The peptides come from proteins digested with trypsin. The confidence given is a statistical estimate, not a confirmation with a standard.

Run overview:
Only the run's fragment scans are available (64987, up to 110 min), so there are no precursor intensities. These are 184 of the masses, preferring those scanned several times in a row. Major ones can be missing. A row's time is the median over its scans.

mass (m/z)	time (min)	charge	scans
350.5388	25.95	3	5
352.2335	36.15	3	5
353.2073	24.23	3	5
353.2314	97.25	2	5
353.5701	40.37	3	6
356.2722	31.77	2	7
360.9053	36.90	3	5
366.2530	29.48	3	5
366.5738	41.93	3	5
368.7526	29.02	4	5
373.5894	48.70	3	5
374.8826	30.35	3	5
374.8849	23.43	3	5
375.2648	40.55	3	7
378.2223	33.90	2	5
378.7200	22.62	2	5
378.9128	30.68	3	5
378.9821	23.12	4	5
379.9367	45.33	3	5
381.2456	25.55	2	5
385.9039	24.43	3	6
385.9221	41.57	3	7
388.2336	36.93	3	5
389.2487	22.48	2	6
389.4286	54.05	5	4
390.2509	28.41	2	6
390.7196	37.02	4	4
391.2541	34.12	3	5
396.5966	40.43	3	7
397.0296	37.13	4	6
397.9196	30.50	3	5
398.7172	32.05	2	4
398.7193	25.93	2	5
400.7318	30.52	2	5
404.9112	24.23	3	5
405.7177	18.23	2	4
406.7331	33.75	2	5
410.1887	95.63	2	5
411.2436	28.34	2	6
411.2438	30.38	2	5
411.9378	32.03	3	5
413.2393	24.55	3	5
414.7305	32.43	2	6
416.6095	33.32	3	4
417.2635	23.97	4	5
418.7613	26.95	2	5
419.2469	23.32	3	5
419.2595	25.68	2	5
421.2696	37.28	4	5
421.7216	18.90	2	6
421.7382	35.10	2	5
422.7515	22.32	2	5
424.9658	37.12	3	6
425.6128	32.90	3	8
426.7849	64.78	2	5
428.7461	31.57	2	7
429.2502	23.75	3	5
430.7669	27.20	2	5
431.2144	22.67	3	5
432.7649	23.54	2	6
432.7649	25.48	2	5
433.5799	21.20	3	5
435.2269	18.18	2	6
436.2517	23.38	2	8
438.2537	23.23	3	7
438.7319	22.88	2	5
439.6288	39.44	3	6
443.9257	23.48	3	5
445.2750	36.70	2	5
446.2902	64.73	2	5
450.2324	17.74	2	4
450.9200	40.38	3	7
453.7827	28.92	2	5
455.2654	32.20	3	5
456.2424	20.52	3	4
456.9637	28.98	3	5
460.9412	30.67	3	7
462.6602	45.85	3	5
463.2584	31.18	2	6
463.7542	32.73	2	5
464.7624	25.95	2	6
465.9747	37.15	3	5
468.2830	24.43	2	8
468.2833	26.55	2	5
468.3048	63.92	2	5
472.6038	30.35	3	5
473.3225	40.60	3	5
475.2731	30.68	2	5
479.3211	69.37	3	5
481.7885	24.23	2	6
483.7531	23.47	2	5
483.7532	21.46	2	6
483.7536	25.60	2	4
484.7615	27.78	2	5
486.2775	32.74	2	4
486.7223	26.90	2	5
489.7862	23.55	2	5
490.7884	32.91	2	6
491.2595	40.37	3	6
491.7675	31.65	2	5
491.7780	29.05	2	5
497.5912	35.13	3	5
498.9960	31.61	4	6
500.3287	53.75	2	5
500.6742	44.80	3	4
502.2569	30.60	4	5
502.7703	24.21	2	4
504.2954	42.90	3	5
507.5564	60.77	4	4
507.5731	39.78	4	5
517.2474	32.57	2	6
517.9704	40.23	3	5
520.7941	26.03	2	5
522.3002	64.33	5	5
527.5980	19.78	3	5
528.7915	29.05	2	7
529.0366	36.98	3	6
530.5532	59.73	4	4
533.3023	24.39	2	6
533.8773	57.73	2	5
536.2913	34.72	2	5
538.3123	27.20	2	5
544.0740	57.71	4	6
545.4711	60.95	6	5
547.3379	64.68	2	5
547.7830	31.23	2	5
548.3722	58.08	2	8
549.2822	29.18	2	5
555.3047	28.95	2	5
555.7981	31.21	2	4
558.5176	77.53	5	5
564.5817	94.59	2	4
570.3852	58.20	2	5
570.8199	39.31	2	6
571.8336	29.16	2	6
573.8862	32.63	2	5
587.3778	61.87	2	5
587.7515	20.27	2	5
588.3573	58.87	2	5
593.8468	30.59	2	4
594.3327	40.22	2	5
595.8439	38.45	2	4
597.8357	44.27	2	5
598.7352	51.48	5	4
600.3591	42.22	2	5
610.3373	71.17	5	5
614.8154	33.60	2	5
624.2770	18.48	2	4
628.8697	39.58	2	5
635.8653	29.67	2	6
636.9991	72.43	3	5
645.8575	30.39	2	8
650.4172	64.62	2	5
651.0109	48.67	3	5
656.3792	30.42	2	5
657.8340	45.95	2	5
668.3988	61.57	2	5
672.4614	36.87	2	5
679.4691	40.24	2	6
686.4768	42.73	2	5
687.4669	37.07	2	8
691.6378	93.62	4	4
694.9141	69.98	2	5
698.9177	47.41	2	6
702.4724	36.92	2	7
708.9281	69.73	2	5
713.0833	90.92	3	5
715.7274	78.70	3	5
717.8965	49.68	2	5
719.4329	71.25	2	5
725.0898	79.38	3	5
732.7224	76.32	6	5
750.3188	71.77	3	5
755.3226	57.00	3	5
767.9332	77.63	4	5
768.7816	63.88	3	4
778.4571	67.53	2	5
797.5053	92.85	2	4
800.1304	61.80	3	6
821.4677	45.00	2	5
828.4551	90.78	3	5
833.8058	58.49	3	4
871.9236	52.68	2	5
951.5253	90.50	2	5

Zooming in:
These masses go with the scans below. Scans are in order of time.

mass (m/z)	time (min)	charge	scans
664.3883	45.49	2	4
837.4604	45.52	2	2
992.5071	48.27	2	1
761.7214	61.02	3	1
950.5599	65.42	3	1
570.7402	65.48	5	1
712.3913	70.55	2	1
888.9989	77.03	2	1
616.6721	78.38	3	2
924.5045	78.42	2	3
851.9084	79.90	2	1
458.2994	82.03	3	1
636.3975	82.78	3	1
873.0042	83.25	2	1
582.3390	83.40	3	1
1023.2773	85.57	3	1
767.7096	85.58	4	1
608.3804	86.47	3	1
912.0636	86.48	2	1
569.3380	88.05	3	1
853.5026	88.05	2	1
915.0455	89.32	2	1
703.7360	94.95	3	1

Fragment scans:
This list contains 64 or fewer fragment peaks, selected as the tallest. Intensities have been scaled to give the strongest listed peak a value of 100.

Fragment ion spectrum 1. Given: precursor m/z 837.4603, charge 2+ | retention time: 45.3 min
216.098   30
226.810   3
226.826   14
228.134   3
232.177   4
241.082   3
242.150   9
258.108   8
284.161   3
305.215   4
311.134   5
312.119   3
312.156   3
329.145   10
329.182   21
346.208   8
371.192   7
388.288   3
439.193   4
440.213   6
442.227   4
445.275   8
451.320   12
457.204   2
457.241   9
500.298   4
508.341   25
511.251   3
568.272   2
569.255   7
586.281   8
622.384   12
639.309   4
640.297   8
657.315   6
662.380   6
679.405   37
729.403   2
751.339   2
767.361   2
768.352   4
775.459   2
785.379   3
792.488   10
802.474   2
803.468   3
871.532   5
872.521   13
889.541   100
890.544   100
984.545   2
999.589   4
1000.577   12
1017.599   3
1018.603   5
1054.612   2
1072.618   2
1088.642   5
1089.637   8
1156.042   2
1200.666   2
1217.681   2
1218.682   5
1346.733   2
Suggested sequence: TNLQEAQPLGNGK[+304.2071]
Chance of being right: 99%
Marked peaks:
| m/z | ion |
|---|---|
| 890.544 | y(6) M+1 |
| 889.541 | y(6) |
| 679.405 | y(4) |
| 216.098 | b(2) |
| 508.341 | y(2) |
| 329.182 | b(3) |
| 872.521 | y(6)-NH3 |
| 1000.577 | y(7)-NH3 |
| 622.384 | y(3) |
| 451.320 | y(1) |
| 329.145 | int(QEA) |
| 792.488 | y(5) |
| 242.150 | int(LQ) |
| 457.241 | b(4) |
| 586.281 | b(5) |
| 640.297 | b(6)-NH3 |
| 258.108 | int(QE) |
| 445.275 | y(6)++ |
| 569.255 | b(5)-NH3 |
| 371.192 | int(LQE) |
| 440.213 | b(4)-NH3 |
| 662.380 | y(4)-NH3 |
| 657.315 | b(6) |
| 311.134 | int(QEA-H2O) |
| 1088.642 | y(8) |
| 768.352 | b(7)-NH3 |
| 305.215 | cleaved tag |
| 442.227 | int(LQEA) |
| 639.309 | b(6)-H2O |
| 1017.599 | y(7) |
| 228.134 | int(NL) |
| 312.156 | b(3)-NH3 |
| 785.379 | b(7) |
| 457.204 | int(QEAQ) |
| 568.272 | b(5)-H2O |
| 1217.681 | y(9) |
| 767.361 | b(7)-H2O |
| 775.459 | y(5)-NH3 |

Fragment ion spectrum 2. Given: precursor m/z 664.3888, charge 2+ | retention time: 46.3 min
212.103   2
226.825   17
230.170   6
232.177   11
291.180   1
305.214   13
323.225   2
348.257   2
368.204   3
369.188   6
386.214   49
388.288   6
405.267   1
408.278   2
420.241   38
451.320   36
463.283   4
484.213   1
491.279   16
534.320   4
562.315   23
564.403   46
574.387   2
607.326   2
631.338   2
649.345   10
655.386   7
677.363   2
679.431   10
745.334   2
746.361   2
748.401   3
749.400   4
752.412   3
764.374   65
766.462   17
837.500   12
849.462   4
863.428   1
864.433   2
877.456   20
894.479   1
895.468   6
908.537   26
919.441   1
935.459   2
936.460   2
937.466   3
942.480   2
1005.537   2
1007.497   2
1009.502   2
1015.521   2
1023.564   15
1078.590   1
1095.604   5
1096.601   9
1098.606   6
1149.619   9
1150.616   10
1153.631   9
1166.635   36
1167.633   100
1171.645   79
Suggested sequence: [+304.2071]-DAASDLK[+304.2071]
Chance of being right: 99%
Marked peaks:
| m/z | ion |
|---|---|
| 764.374 | b(5) |
| 564.403 | y(2) |
| 420.241 | b(1) |
| 451.320 | y(1) |
| 908.537 | y(6) |
| 562.315 | b(3) |
| 877.456 | b(6) |
| 766.462 | y(4) |
| 491.279 | b(2) |
| 305.214 | cleaved tag |
| 837.500 | y(5) |
| 679.431 | y(3) |
| 649.345 | b(4) |
| 655.386 | precursor-H2O++ |
| 463.283 | a(2) |
| 534.320 | a(3) |
| 849.462 | a(6) |
| 746.361 | b(5)-H2O |
| 631.338 | b(4)-H2O |

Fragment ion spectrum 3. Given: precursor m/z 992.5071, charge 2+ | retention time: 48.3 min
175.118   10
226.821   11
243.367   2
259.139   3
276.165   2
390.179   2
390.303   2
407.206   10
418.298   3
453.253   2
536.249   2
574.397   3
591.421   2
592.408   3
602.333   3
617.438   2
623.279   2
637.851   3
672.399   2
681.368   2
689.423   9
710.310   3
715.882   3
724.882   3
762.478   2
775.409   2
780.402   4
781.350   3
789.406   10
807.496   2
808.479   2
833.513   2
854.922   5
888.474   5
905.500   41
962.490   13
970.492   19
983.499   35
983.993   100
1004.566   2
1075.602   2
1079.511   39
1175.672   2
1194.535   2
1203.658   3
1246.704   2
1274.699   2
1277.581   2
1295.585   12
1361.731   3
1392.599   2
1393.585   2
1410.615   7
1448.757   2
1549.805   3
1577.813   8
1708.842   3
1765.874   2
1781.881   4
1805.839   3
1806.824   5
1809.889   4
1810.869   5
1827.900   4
Suggested sequence: [+304.2071]-IRDTDVAQASSEMTR
Chance of being right: 99%
Marked peaks:
| m/z | ion |
|---|---|
| 983.993 | precursor-NH3++ |
| 905.500 | b(5) |
| 1079.511 | y(10) |
| 983.499 | precursor-H2O++ |
| 1295.585 | y(12) |
| 789.406 | b(12)++ |
| 175.118 | y(1) |
| 407.206 | y(3) |
| 689.423 | b(3) |
| 1577.813 | b(12) |
| 1410.615 | y(13) |
| 854.922 | b(13)++ |
| 888.474 | b(5)-NH3 |
| 1809.889 | b(14) |
| 780.402 | b(12)-H2O++ |
| 574.397 | b(2) |
| 1549.805 | a(12) |
| 1708.842 | b(13) |
| 1203.658 | b(8) |
| 637.851 | b(9)++ |
| 418.298 | b(1) |
| 781.350 | y(7) |
| 1361.731 | b(10) |
| 259.139 | y(2)-NH3 |
| 710.310 | y(6) |
| 602.333 | b(8)++ |
| 724.882 | b(11)++ |
| 715.882 | b(11)-H2O++ |
| 1194.535 | y(11) |
| 1075.602 | b(7) |
| 390.179 | y(3)-NH3 |
| 1004.566 | b(6) |
| 1274.699 | b(9) |
| 681.368 | b(10)++ |
| 1246.704 | a(9) |
| 623.279 | y(5) |
| 390.303 | a(1) |
| 276.165 | y(2) |
| 536.249 | y(4) |
| 1448.757 | b(11) |
| 1175.672 | a(8) |
| 1392.599 | y(13)-H2O |
| 672.399 | b(3)-NH3 |
| 1393.585 | y(13)-NH3 |
| 1277.581 | y(12)-H2O |

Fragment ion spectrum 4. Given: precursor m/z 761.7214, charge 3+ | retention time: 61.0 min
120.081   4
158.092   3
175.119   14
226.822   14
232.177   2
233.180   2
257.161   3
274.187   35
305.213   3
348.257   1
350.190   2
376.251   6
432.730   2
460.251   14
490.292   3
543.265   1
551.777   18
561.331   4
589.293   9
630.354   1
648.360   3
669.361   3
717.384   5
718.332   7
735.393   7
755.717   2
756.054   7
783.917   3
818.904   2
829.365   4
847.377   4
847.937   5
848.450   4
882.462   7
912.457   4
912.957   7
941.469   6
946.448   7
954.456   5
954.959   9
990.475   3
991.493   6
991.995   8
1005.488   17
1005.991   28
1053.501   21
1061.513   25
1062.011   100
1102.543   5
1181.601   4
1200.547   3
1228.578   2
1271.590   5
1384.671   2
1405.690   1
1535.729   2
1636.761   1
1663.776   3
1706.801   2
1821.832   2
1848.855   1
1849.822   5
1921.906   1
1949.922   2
Suggested sequence: [+304.2071]-AGGASSFLADRVEEEGEVR
Chance of being right: 99%
Marked peaks:
| m/z | ion |
|---|---|
| 274.187 | y(2) |
| 1005.991 | b(17)++ M+1 |
| 551.777 | y(9)++ |
| 1005.488 | b(17)++ |
| 175.119 | y(1) |
| 460.251 | y(4) |
| 589.293 | y(5) |
| 954.959 | y(18)++ M+1 |
| 882.462 | b(7) |
| 735.393 | b(6) |
| 946.448 | y(8) |
| 912.957 | b(15)++ M+1 |
| 718.332 | y(6) |
| 376.251 | b(1) |
| 1271.590 | y(11)-NH3 |
| 954.456 | y(18)++ |
| 717.384 | b(6)-H2O |
| 1102.543 | y(9) |
| 847.937 | b(14)++ |
| 847.377 | y(7) |
| 912.457 | b(15)++ |
| 120.081 | imm(F) |
| 1181.601 | b(10) |
| 829.365 | y(7)-H2O |
| 561.331 | b(4) |
| 648.360 | b(5) |
| 257.161 | y(2)-NH3 |
| 305.213 | cleaved tag |
| 1200.547 | y(10)-NH3 |
| 158.092 | y(1)-NH3 |
| 490.292 | b(3) |
| 669.361 | b(11)++ |
| 755.717 | precursor-H2O+++ |
| 1384.671 | y(12)-NH3 |
| 630.354 | b(5)-H2O |
| 543.265 | y(9)-NH3++ |
| 348.257 | a(1) |

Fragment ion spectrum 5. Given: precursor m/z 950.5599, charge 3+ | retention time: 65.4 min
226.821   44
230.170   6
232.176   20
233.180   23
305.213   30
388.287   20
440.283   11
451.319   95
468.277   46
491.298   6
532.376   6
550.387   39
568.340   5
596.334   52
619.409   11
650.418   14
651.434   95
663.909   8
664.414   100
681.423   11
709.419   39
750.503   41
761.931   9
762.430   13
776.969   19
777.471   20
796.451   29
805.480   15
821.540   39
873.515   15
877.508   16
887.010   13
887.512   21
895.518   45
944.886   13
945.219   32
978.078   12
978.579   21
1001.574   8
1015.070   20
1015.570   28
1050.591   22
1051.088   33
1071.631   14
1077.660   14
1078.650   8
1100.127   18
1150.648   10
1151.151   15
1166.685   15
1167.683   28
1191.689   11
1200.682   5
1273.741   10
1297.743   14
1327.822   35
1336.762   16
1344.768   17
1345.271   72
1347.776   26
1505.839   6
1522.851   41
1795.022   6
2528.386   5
Suggested sequence: [+304.2071]-YQISVK[+304.2071]PQGYQQAVTVK[+304.2071]
Chance of being right: 99%
Marked peaks:
| m/z | ion |
|---|---|
| 664.414 | b(6)++ |
| 651.434 | y(3) |
| 451.319 | y(1) |
| 596.334 | b(2) |
| 468.277 | b(1) |
| 895.518 | b(5) |
| 750.503 | y(4) |
| 1522.851 | y(11) |
| 709.419 | b(3) |
| 821.540 | y(5) |
| 550.387 | y(2) |
| 1327.822 | b(6) |
| 1051.088 | b(13)++ M+1 |
| 945.219 | precursor-NH3+++ M+1 |
| 305.213 | cleaved tag |
| 796.451 | b(4) |
| 1015.570 | b(12)++ M+1 |
| 1050.591 | b(13)++ |
| 887.512 | b(10)++ M+1 |
| 978.579 | y(12)++ M+1 |
| 1015.070 | b(12)++ |
| 777.471 | b(8)++ M+1 |
| 776.969 | b(8)++ |
| 1100.127 | b(14)++ |
| 877.508 | b(5)-H2O |
| 805.480 | b(9)++ |
| 1151.151 | b(15)++ M+1 |
| 1297.743 | y(9) |
| 1077.660 | y(7) |
| 762.430 | y(11)++ M+1 |
| 887.010 | b(10)++ |
| 944.886 | precursor-NH3+++ |
| 978.078 | y(12)++ |
| 440.283 | a(1) |
| 681.423 | a(3) |
| 619.409 | int(SVK[+304.2071]) |
| 1150.648 | b(15)++ |
| 761.931 | y(11)++ |
| 1505.839 | y(11)-NH3 |
| 532.376 | y(2)-H2O |
| 568.340 | a(2) |

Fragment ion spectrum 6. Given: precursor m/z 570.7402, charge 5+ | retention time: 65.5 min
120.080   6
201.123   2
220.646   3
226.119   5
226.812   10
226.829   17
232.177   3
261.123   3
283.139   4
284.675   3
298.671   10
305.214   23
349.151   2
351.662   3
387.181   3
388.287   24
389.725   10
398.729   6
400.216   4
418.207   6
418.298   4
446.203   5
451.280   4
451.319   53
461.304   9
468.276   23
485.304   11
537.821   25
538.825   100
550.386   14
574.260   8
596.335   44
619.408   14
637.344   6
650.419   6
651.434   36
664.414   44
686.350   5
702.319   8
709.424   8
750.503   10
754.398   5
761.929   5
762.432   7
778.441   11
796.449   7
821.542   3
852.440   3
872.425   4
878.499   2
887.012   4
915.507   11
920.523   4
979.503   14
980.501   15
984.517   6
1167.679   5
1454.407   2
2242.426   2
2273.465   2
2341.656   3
The same neutral mass as scan 5, at another charge and at about the same time. The peaks in common include that scan's b(6)++, b(10)++, y(1), y(2), y(3), y(4), y(5) and y(11)++.
Suggested sequence: [+304.2071]-YQISVK[+304.2071]PQGYQQAVTVK[+304.2071]
Chance of being right: 99%
Marked peaks:
| m/z | ion |
|---|---|
| 451.319 | y(1) |
| 664.414 | b(6)++ |
| 596.335 | b(2) |
| 651.434 | y(3) |
| 305.214 | cleaved tag |
| 468.276 | b(1) |
| 550.386 | y(2) |
| 619.408 | int(SVK[+304.2071]) |
| 778.441 | b(4)-H2O |
| 750.503 | y(4) |
| 709.424 | b(3) |
| 702.319 | int(PQGYQQ) |
| 574.260 | int(PQGYQ) |
| 796.449 | b(4) |
| 762.432 | y(11)++ M+1 |
| 446.203 | int(PQGY) |
| 761.929 | y(11)++ |
| 887.012 | b(10)++ |
| 400.216 | int(QAVT) |
| 283.139 | int(PQG) |
| 821.542 | y(5) |
| 349.151 | int(QGY) |
| 878.499 | b(5)-NH3 |

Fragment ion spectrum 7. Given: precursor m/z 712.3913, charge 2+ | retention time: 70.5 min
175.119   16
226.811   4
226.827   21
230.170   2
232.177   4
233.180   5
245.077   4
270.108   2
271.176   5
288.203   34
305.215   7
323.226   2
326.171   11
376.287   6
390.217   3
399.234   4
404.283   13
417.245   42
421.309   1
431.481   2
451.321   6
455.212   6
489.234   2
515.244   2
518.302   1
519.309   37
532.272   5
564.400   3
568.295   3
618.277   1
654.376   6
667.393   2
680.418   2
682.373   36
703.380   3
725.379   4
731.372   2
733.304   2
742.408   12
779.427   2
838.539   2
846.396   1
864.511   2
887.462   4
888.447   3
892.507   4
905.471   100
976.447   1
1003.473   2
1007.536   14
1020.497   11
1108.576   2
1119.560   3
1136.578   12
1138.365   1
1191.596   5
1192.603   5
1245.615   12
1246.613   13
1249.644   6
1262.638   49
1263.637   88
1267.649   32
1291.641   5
Suggested sequence: [+304.2071]-VDYPLDELR
Chance of being right: 99%
Marked peaks:
| m/z | ion |
|---|---|
| 905.471 | y(7) |
| 417.245 | y(3) |
| 519.309 | b(2) |
| 682.373 | b(3) |
| 288.203 | y(2) |
| 175.119 | y(1) |
| 1007.536 | b(6) |
| 404.283 | b(1) |
| 1136.578 | b(7) |
| 742.408 | y(6) |
| 1020.497 | y(8) |
| 326.171 | int(PLD) |
| 305.215 | cleaved tag |
| 376.287 | a(1) |
| 455.212 | int(PLDE) |
| 654.376 | a(3) |
| 271.176 | y(2)-NH3 |
| 532.272 | y(4) |
| 887.462 | y(7)-H2O |
| 245.077 | int(DE) |
| 725.379 | y(6)-NH3 |
| 399.234 | y(3)-H2O |
| 892.507 | b(5) |
| 888.447 | y(7)-NH3 |
| 568.295 | int(PLDEL) |
| 703.380 | precursor-H2O++ |
| 1003.473 | y(8)-NH3 |
| 779.427 | b(4) |
| 489.234 | int(DYPL) |
| 864.511 | a(5) |
| 1108.576 | a(7) |
| 515.244 | y(4)-NH3 |

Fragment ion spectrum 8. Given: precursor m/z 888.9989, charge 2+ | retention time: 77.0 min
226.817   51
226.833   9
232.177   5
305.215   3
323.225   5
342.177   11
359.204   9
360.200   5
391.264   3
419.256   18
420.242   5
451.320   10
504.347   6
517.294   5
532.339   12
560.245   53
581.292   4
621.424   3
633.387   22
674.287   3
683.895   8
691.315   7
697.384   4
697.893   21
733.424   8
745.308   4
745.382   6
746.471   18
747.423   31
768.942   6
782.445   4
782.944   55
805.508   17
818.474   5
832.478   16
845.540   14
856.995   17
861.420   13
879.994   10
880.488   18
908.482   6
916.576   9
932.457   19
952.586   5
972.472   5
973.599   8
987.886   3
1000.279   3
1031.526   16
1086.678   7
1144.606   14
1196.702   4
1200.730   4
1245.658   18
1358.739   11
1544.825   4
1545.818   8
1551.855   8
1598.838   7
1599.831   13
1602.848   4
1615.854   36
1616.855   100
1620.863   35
Suggested sequence: [+304.2071]-NLTLVAGINW[+31.9898]PSR
Chance of being right: 90%
Marked peaks:
| m/z | ion |
|---|---|
| 560.245 | y(4)-NH3 |
| 633.387 | b(3) |
| 932.457 | y(8) |
| 1245.658 | y(11) |
| 746.471 | b(4) |
| 880.488 | precursor-NH3++ |
| 419.256 | b(1) |
| 1031.526 | y(9) |
| 845.540 | b(5) |
| 1144.606 | y(10) |
| 861.420 | y(7) |
| 532.339 | b(2) |
| 342.177 | y(3)-NH3 |
| 1358.739 | y(12) |
| 879.994 | precursor-H2O++ |
| 359.204 | y(3) |
| 916.576 | b(6) |
| 973.599 | b(7) |
| 1086.678 | b(8) |
| 691.315 | y(5) |
| 504.347 | a(2) |
| 1200.730 | b(9) |
| 305.215 | cleaved tag |
| 391.264 | a(1) |
| 674.287 | y(5)-NH3 |

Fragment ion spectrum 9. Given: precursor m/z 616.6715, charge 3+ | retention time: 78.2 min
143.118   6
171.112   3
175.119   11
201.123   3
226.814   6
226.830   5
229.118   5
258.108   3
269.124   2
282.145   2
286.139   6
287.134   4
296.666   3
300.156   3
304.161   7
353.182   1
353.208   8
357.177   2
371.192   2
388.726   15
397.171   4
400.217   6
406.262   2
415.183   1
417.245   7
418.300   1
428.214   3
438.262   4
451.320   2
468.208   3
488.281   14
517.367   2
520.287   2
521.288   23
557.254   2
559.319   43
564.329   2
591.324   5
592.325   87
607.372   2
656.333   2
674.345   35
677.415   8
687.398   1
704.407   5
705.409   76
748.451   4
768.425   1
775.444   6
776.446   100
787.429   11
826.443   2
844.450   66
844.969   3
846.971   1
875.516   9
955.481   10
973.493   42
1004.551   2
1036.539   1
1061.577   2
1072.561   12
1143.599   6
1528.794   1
Suggested sequence: [+304.2071]-TDALAVEGLDAAIER
Chance of being right: 99%
Marked peaks:
| m/z | ion |
|---|---|
| 776.446 | b(5) |
| 592.325 | b(3) |
| 705.409 | b(4) |
| 844.450 | y(8) |
| 559.319 | y(5) |
| 973.493 | y(9) |
| 674.345 | y(6) |
| 521.288 | b(2) |
| 488.281 | y(4) |
| 1072.561 | y(10) |
| 175.119 | y(1) |
| 787.429 | y(7) |
| 955.481 | y(9)-H2O |
| 875.516 | b(6) |
| 677.415 | a(4) |
| 417.245 | y(3) |
| 304.161 | y(2) |
| 286.139 | int(VEG) |
| 1143.599 | y(11) |
| 400.217 | y(3)-NH3 |
| 143.118 | int(AV-CO) |
| 229.118 | int(VE) |
| 748.451 | a(5) |
| 287.134 | y(2)-NH3 |
| 171.112 | int(AV) |
| 201.123 | int(VE-CO) |
| 258.108 | int(DAA) |
| 300.156 | int(DAL) |
| 406.262 | b(1) |
| 564.329 | a(3) |
| 1061.577 | b(8) |
| 656.333 | y(6)-H2O |
| 826.443 | y(8)-H2O |
| 357.177 | int(AVEG) |
| 371.192 | int(DALA) |
| 1004.551 | b(7) |
| 687.398 | b(4)-H2O |
| 415.183 | int(EGLD) |

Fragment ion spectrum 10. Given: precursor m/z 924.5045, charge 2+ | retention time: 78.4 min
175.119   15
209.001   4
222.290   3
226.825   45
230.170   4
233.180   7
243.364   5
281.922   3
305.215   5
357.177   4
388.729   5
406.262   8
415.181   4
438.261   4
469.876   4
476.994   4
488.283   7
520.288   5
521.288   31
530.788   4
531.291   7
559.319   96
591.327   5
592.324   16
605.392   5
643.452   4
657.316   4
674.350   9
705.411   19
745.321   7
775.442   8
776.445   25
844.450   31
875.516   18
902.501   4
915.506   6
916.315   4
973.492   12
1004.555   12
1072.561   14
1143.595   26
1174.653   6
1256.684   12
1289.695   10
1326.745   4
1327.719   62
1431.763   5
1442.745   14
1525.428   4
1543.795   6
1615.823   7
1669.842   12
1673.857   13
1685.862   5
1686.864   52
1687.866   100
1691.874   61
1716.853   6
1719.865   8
The same neutral mass as scan 9, at another charge and at about the same time. Recurring here: scan 9's y(1), y(4), y(5), y(6), y(8), y(9), y(10) and y(11).
Suggested sequence: [+304.2071]-TDALAVEGLDAAIER
Chance of being right: 99%
Marked peaks:
| m/z | ion |
|---|---|
| 559.319 | y(5) |
| 1327.719 | y(13) |
| 521.288 | b(2) |
| 844.450 | y(8) |
| 1143.595 | y(11) |
| 776.445 | b(5) |
| 705.411 | b(4) |
| 875.516 | b(6) |
| 592.324 | b(3) |
| 175.119 | y(1) |
| 1072.561 | y(10) |
| 1442.745 | y(14) |
| 973.492 | y(9) |
| 1256.684 | y(12) |
| 1004.555 | b(7) |
| 1289.695 | b(10) |
| 674.350 | y(6) |
| 406.262 | b(1) |
| 488.283 | y(4) |
| 915.506 | precursor-H2O++ |
| 1174.653 | b(9) |
| 1431.763 | b(12) |
| 305.215 | cleaved tag |
| 415.181 | int(EGLD) |
| 657.316 | y(6)-NH3 |
| 357.177 | int(AVEG) |

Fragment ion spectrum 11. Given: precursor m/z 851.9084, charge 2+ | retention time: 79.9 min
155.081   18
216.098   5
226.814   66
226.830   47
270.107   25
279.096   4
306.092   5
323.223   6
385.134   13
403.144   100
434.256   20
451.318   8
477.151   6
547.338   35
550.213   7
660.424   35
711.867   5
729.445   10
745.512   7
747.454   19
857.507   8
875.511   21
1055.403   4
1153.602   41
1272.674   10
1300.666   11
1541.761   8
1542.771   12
Suggested sequence: [+304.2071]-ELLSQYDFPGDD
Chance of being right: 99%
Marked peaks:
| m/z | ion |
|---|---|
| 403.144 | y(4) |
| 1153.602 | b(7) |
| 547.338 | b(2) |
| 660.424 | b(3) |
| 270.107 | int(PGD) |
| 875.511 | b(5) |
| 434.256 | b(1) |
| 747.454 | b(4) |
| 155.081 | int(PG) |
| 385.134 | y(4)-H2O |
| 1300.666 | b(8) |
| 729.445 | b(4)-H2O |
| 1272.674 | a(8) |
| 857.507 | b(5)-H2O |
| 550.213 | y(5) |
| 216.098 | int(SQ) |
| 306.092 | y(3) |
| 279.096 | int(YD) |

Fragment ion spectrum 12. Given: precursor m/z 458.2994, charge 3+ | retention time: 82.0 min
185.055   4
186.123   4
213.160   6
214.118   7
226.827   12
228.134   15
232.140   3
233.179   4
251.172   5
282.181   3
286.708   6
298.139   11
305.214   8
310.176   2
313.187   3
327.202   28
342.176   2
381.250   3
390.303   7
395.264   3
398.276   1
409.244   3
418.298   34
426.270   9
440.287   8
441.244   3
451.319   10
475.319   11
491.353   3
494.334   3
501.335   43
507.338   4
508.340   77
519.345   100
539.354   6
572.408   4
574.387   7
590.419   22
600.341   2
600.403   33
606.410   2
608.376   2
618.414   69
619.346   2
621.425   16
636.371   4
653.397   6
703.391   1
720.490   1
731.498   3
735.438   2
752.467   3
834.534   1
Suggested sequence: LNVLVNVLGK[+304.2071]
Chance of being right: 99%
Marked peaks:
| m/z | ion |
|---|---|
| 508.340 | y(2) |
| 327.202 | b(3) |
| 621.425 | y(3) |
| 228.134 | b(2) |
| 451.319 | y(1) |
| 426.270 | int(NVLV) |
| 305.214 | cleaved tag |
| 440.287 | b(4) |
| 653.397 | b(6) |
| 539.354 | b(5) |
| 636.371 | b(6)-NH3 |
| 752.467 | b(7) |
| 313.187 | int(VNV) |
| 735.438 | b(7)-NH3 |
| 310.176 | b(3)-NH3 |
| 720.490 | y(4) |
| 834.534 | y(5) |

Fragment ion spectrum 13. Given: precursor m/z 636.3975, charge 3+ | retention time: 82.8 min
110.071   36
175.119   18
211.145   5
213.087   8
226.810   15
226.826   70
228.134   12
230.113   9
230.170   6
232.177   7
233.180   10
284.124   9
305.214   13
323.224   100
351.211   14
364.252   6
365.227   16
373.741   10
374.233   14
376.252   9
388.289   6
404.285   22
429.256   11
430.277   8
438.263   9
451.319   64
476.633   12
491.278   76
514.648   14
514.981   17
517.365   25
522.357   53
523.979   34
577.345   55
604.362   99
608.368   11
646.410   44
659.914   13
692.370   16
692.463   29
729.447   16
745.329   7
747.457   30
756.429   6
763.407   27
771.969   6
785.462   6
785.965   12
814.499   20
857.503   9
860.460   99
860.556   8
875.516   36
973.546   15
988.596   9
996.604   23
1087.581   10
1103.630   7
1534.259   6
Suggested sequence: [+304.2071]-VLETQLNLGLAK[+304.2071]
Chance of being right: 99%
Marked peaks:
| m/z | ion |
|---|---|
| 451.319 | y(1) |
| 522.357 | y(2) |
| 646.410 | b(3) |
| 875.516 | b(5) |
| 747.457 | b(4) |
| 692.463 | y(4) |
| 517.365 | b(2) |
| 404.285 | b(1) |
| 729.447 | b(4)-H2O |
| 305.214 | cleaved tag |
| 988.596 | b(6) |
| 857.503 | b(5)-H2O |

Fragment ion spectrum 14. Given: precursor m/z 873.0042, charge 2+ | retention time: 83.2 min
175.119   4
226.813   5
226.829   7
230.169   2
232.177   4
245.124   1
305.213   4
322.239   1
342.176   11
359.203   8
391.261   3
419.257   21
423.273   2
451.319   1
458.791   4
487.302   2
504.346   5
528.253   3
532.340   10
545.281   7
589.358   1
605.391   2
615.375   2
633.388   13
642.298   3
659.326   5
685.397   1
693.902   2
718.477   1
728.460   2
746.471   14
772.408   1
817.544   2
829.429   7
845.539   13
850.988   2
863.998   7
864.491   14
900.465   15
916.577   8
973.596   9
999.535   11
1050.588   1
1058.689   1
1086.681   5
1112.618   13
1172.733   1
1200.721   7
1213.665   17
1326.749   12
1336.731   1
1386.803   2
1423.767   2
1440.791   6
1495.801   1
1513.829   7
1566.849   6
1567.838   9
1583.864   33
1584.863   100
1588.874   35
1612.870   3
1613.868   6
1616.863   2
Against scan 8, this peptide measures about 31.99 Da lighter. Shared peaks include scan 8's b(3), b(4), b(5), b(6), b(7), b(8), b(9) and y(3). Moved by the same mass: scan 8's y(5) to 659.326, y(7) to 829.429, y(8) to 900.465, y(9) to 999.535, y(10) to 1112.618.
Suggested sequence: [+304.2071]-NLTLVAGINWPSR
Chance of being right: 99%
Marked peaks:
| m/z | ion |
|---|---|
| 419.257 | b(1) |
| 1213.665 | y(11) |
| 900.465 | y(8) |
| 746.471 | b(4) |
| 864.491 | precursor-NH3++ |
| 845.539 | b(5) |
| 633.388 | b(3) |
| 1112.618 | y(10) |
| 1326.749 | y(12) |
| 999.535 | y(9) |
| 342.176 | y(3)-NH3 |
| 532.340 | b(2) |
| 973.596 | b(7) |
| 916.577 | b(6) |
| 359.203 | y(3) |
| 1200.721 | b(9) |
| 829.429 | y(7) |
| 863.998 | precursor-H2O++ |
| 545.281 | y(4) |
| 504.346 | a(2) |
| 659.326 | y(5) |
| 1086.681 | b(8) |
| 175.119 | y(1) |
| 305.213 | cleaved tag |
| 642.298 | y(5)-NH3 |
| 528.253 | y(4)-NH3 |
| 391.261 | a(1) |
| 728.460 | b(4)-H2O |
| 817.544 | a(5) |
| 615.375 | b(3)-H2O |
| 1386.803 | b(10) |
| 605.391 | a(3) |
| 772.408 | y(6) |
| 1058.689 | a(8) |
| 718.477 | a(4) |
| 245.124 | y(2)-NH3 |
| 1172.733 | a(9) |

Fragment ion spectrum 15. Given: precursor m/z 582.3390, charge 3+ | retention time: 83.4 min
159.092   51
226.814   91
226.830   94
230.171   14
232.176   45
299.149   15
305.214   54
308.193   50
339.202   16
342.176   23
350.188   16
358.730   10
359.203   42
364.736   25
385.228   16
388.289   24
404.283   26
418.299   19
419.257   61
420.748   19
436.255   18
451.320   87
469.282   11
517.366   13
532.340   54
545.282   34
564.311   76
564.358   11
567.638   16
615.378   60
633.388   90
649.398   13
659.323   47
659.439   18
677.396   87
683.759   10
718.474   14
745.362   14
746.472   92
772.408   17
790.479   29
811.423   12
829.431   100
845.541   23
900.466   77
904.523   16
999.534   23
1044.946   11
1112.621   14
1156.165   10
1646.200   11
The same neutral mass as scan 14, in a different charge state and at about the same time. Recurring here: scan 14's y(3), y(4), y(5), y(6), y(7), y(8), y(9) and y(10).
Suggested sequence: [+304.2071]-NLTLVAGINWPSR
Chance of being right: 99%
Marked peaks:
| m/z | ion |
|---|---|
| 829.431 | y(7) |
| 746.472 | b(4) |
| 633.388 | b(3) |
| 900.466 | y(8) |
| 419.257 | b(1) |
| 615.378 | b(3)-H2O |
| 532.340 | b(2) |
| 305.214 | cleaved tag |
| 159.092 | imm(W) |
| 659.323 | y(5) |
| 359.203 | y(3) |
| 545.282 | y(4) |
| 999.534 | y(9) |
| 342.176 | y(3)-NH3 |
| 845.541 | b(5) |
| 772.408 | y(6) |
| 718.474 | a(4) |
| 1112.621 | y(10) |
| 811.423 | y(7)-H2O |

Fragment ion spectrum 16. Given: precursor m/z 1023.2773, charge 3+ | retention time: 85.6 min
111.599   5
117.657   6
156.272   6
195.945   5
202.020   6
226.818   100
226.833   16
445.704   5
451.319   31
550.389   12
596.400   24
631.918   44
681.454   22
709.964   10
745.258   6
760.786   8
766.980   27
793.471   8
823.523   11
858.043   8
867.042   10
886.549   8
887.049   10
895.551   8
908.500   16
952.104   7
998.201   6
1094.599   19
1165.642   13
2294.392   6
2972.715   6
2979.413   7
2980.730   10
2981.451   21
Suggested sequence: [+304.2071]-EK[+304.2071]ILVAVGNISGIASVDDQVK[+304.2071]
Chance of being right: 99%
Marked peaks:
| m/z | ion |
|---|---|
| 631.918 | b(6)++ |
| 451.319 | y(1) |
| 766.980 | b(9)++ |
| 596.400 | b(5)++ |
| 681.454 | b(7)++ |
| 1094.599 | y(7) |
| 908.500 | y(5) |
| 1165.642 | y(8) |
| 550.389 | y(2) |
| 823.523 | b(10)++ |
| 887.049 | b(12)-NH3++ |
| 867.042 | b(11)++ |
| 709.964 | b(8)++ |
| 858.043 | b(11)-H2O++ |
| 895.551 | b(12)++ |
| 793.471 | y(4) |
| 886.549 | b(12)-H2O++ |
| 952.104 | b(13)++ |

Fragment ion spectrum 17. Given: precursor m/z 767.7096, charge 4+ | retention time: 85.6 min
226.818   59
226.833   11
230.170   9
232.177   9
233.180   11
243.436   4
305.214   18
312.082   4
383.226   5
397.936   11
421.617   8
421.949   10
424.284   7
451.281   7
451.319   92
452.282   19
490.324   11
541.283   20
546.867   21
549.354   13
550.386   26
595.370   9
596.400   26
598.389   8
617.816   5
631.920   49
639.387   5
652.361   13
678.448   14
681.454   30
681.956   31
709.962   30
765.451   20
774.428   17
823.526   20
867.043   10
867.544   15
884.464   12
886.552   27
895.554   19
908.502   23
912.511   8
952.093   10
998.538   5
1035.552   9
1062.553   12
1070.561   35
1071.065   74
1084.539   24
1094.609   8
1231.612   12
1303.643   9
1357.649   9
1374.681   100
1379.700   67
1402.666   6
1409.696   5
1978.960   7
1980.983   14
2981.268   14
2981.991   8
Same neutral mass as scan 16, at another charge and at about the same time. Shared peaks include that scan's b(10)++, b(11)++, b(12)++, b(13)++, y(1), y(2), y(5) and y(7).
Suggested sequence: [+304.2071]-EK[+304.2071]ILVAVGNISGIASVDDQVK[+304.2071]
Chance of being right: 99%
Marked peaks:
| m/z | ion |
|---|---|
| 451.319 | y(1) |
| 631.920 | b(6)++ |
| 681.956 | b(7)++ M+1 |
| 709.962 | b(8)++ |
| 681.454 | b(7)++ |
| 886.552 | b(12)-H2O++ |
| 596.400 | b(5)++ |
| 550.386 | y(2) |
| 908.502 | y(5) |
| 546.867 | b(4)++ |
| 823.526 | b(10)++ |
| 895.554 | b(12)++ |
| 305.214 | cleaved tag |
| 867.544 | b(11)++ M+1 |
| 678.448 | y(3) |
| 490.324 | b(3)++ |
| 952.093 | b(13)++ |
| 867.043 | b(11)++ |
| 1094.609 | y(7) |
Another precursor seems to contribute: [+304.2071]-FAELFSQYAR (2+), giving b(3) 652.361, y(7) 884.464, b(5) 912.511, y(9) 1084.539

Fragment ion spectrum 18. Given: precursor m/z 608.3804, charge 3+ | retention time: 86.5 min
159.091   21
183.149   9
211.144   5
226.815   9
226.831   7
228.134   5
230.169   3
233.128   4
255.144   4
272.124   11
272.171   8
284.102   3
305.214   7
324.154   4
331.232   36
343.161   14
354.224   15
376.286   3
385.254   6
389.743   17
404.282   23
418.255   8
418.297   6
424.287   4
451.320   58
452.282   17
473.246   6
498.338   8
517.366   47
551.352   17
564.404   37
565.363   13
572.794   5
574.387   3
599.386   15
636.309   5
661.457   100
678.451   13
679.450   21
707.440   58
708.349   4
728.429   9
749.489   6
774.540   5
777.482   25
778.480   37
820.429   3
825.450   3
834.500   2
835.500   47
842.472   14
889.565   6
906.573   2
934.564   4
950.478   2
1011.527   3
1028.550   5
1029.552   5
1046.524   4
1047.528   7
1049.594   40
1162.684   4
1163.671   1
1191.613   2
Suggested sequence: [+304.2071]-FVGVAGVDLPLK[+304.2071]
Chance of being right: 99%
Marked peaks:
| m/z | ion |
|---|---|
| 661.457 | y(3) |
| 707.440 | b(4) |
| 451.320 | y(1) |
| 835.500 | b(6) |
| 1049.594 | b(8) |
| 564.404 | y(2) |
| 778.480 | b(5) |
| 331.232 | y(3)++ |
| 679.450 | a(4) |
| 551.352 | b(2) |
| 452.282 | b(1) |
| 343.161 | int(AGVD) |
| 272.124 | int(GVD) |
| 183.149 | int(LP-CO) |
| 305.214 | cleaved tag |
| 889.565 | y(5) |
| 774.540 | y(4) |
| 211.144 | int(LP) |
| 228.134 | int(GVA) |
| 424.287 | a(1) |
| 1162.684 | b(9) |
| 934.564 | b(7) |
| 906.573 | a(7) |

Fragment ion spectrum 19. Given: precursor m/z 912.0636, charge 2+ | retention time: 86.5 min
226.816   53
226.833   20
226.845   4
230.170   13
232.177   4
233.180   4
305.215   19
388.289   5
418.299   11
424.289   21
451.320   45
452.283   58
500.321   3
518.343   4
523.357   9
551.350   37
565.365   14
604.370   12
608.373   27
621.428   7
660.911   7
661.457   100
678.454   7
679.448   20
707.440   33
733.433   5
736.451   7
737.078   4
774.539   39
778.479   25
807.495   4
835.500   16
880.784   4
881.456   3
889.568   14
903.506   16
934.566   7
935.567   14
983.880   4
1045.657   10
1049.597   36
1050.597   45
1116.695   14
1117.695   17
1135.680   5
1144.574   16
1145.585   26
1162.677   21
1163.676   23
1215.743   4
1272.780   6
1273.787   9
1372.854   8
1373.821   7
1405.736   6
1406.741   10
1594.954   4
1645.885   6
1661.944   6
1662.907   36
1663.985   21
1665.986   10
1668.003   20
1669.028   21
The same neutral mass as scan 18, in a different charge state and at about the same time. The peaks in common include that scan's b(6), b(7), b(8), b(9), y(1), y(3), y(4) and y(5).
Suggested sequence: [+304.2071]-FVGVAGVDLPLK[+304.2071]
Chance of being right: 99%
Marked peaks:
| m/z | ion |
|---|---|
| 661.457 | y(3) |
| 452.283 | b(1) |
| 1050.597 | b(8) M+1 |
| 451.320 | y(1) |
| 774.539 | y(4) |
| 551.350 | b(2) |
| 1049.597 | b(8) |
| 707.440 | b(4) |
| 608.373 | b(3) |
| 778.479 | b(5) |
| 1163.676 | b(9) M+1 |
| 424.289 | a(1) |
| 1162.677 | b(9) |
| 679.448 | a(4) |
| 305.215 | cleaved tag |
| 1117.695 | y(8) M+1 |
| 835.500 | b(6) |
| 1116.695 | y(8) |
| 889.568 | y(5) |
| 1045.657 | y(7) |
| 523.357 | a(2) |
| 934.566 | b(7) |
| 1272.780 | y(10) |

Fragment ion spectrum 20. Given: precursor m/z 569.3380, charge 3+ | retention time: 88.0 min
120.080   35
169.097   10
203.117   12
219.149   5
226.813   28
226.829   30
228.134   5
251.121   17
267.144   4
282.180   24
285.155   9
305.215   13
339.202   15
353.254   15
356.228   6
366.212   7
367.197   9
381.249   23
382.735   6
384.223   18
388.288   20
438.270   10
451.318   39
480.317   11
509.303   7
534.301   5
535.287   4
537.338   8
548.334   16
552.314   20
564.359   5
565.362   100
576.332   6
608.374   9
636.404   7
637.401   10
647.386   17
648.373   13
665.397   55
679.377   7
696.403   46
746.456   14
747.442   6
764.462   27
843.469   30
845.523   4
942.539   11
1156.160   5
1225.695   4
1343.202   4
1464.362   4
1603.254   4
Suggested sequence: QVGVPALVVFMNK[+304.2071]
Chance of being right: 99%
Marked peaks:
| m/z | ion |
|---|---|
| 565.362 | y(2) |
| 665.397 | b(7) |
| 696.403 | y(3) |
| 451.318 | y(1) |
| 120.080 | imm(F) |
| 843.469 | y(4) |
| 764.462 | b(8) |
| 282.180 | int(PAL) |
| 381.249 | int(VPAL) |
| 552.314 | b(6) |
| 384.223 | b(4) |
| 647.386 | b(7)-H2O |
| 548.334 | y(2)-NH3 |
| 746.456 | b(8)-H2O |
| 305.215 | cleaved tag |
| 648.373 | b(7)-NH3 |
| 480.317 | int(PALVV) |
| 942.539 | y(5) |
| 169.097 | int(PA) |
| 637.401 | a(7) |
| 367.197 | b(4)-NH3 |
| 285.155 | b(3) |
| 366.212 | b(4)-H2O |
| 679.377 | y(3)-NH3 |
| 356.228 | a(4) |
| 747.442 | b(8)-NH3 |
| 228.134 | b(2) |
| 534.301 | b(6)-H2O |
| 535.287 | b(6)-NH3 |
| 267.144 | b(3)-H2O |
| 845.523 | b(9)-H2O |

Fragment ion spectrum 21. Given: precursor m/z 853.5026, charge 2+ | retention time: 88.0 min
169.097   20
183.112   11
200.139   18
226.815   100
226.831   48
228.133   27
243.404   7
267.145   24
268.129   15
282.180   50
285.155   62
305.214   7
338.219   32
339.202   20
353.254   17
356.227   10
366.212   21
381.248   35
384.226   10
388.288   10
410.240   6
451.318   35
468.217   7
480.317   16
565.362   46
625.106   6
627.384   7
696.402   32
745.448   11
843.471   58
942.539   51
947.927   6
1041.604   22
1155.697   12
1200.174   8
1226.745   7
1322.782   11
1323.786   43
The same neutral mass as scan 20, at another charge and at about the same time. The peaks in common include scan 20's b(2), b(3), b(4), y(1), y(2), y(3), y(4) and y(5).
Suggested sequence: QVGVPALVVFMNK[+304.2071]
Chance of being right: 99%
Marked peaks:
| m/z | ion |
|---|---|
| 285.155 | b(3) |
| 843.471 | y(4) |
| 942.539 | y(5) |
| 282.180 | int(PAL) |
| 565.362 | y(2) |
| 451.318 | y(1) |
| 381.248 | int(VPAL) |
| 696.402 | y(3) |
| 228.133 | b(2) |
| 267.145 | b(3)-H2O |
| 1041.604 | y(6) |
| 366.212 | b(4)-H2O |
| 169.097 | int(PA) |
| 200.139 | a(2) |
| 480.317 | int(PALVV) |
| 268.129 | b(3)-NH3 |
| 1322.782 | y(9) |
| 356.227 | a(4) |
| 384.226 | b(4) |
| 305.214 | cleaved tag |
| 627.384 | int(PALVVF) |

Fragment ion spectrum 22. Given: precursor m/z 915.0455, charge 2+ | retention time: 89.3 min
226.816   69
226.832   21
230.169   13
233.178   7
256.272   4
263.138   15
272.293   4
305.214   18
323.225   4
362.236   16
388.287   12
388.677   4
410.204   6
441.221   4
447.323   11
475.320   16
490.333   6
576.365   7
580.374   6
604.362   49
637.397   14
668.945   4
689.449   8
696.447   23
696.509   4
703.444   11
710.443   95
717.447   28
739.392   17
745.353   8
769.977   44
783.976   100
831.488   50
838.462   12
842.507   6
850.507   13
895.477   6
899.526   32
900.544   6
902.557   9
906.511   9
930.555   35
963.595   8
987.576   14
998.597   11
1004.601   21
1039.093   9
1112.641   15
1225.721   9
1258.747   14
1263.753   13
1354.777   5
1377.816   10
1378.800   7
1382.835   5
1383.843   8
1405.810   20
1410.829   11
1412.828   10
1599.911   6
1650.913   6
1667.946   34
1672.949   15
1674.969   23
Suggested sequence: [+304.2071]-GLEINVGK[+304.2071]FPF
Chance of being right: 99%
Marked peaks:
| m/z | ion |
|---|---|
| 783.976 | b(9)++ |
| 710.443 | b(8)++ |
| 831.488 | b(5) |
| 604.362 | b(3) |
| 930.555 | b(6) |
| 899.526 | y(5) |
| 717.447 | b(4) |
| 305.214 | cleaved tag |
| 475.320 | b(2) |
| 362.236 | b(1) |
| 263.138 | y(2) |
| 1112.641 | y(7) |
| 637.397 | int(GK[+304.2071]F) |
| 987.576 | b(7) |
| 998.597 | y(6) |
| 447.323 | a(2) |
| 703.444 | int(NVGK[+304.2071]) |
| 1225.721 | y(8) |
| 902.557 | a(6) |
| 689.449 | a(4) |
| 576.365 | a(3) |
| 842.507 | y(4) |
| 410.204 | y(3) |
| 580.374 | int(K[+304.2071]F) |
| 1354.777 | y(9) |

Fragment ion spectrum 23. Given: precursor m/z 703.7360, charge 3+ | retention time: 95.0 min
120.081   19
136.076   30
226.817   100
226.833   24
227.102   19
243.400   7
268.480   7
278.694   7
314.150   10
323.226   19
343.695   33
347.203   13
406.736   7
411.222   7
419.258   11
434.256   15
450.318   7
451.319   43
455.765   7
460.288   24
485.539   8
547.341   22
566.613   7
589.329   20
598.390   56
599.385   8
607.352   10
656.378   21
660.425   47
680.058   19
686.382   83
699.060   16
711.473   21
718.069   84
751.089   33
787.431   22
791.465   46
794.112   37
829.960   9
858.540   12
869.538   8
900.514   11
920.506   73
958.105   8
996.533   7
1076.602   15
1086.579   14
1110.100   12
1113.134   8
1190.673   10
Suggested sequence: [+304.2071]-EILMEPSFFLFK[+304.2071]
Chance of being right: 99%
Marked peaks:
| m/z | ion |
|---|---|
| 920.506 | b(5) |
| 598.390 | y(2) |
| 660.425 | b(3) |
| 791.465 | b(4) |
| 451.319 | y(1) |
| 547.341 | b(2) |
| 711.473 | y(3) |
| 120.081 | imm(F) |
| 434.256 | b(1) |
| 1086.579 | b(7)-H2O |
| 858.540 | y(4) |
| 829.960 | y(11)-NH3++ |

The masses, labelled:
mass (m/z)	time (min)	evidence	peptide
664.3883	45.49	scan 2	[+304.2071]-DAASDLK[+304.2071]
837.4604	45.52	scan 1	TNLQEAQPLGNGK[+304.2071]
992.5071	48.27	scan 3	[+304.2071]-IRDTDVAQASSEMTR
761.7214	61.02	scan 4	[+304.2071]-AGGASSFLADRVEEEGEVR
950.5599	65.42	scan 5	[+304.2071]-YQISVK[+304.2071]PQGYQQAVTVK[+304.2071]
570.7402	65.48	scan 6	[+304.2071]-YQISVK[+304.2071]PQGYQQAVTVK[+304.2071]
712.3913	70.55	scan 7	[+304.2071]-VDYPLDELR
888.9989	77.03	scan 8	[+304.2071]-NLTLVAGINW[+31.9898]PSR
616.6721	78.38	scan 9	[+304.2071]-TDALAVEGLDAAIER
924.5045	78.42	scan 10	[+304.2071]-TDALAVEGLDAAIER
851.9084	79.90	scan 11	[+304.2071]-ELLSQYDFPGDD
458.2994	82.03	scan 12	LNVLVNVLGK[+304.2071]
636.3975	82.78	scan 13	[+304.2071]-VLETQLNLGLAK[+304.2071]
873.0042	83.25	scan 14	[+304.2071]-NLTLVAGINWPSR
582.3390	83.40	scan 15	[+304.2071]-NLTLVAGINWPSR
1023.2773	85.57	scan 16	[+304.2071]-EK[+304.2071]ILVAVGNISGIASVDDQVK[+304.2071]
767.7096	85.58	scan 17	[+304.2071]-EK[+304.2071]ILVAVGNISGIASVDDQVK[+304.2071]
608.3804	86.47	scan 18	[+304.2071]-FVGVAGVDLPLK[+304.2071]
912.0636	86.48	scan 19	[+304.2071]-FVGVAGVDLPLK[+304.2071]
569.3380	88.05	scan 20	QVGVPALVVFMNK[+304.2071]
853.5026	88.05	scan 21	QVGVPALVVFMNK[+304.2071]
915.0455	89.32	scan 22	[+304.2071]-GLEINVGK[+304.2071]FPF
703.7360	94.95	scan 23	[+304.2071]-EILMEPSFFLFK[+304.2071]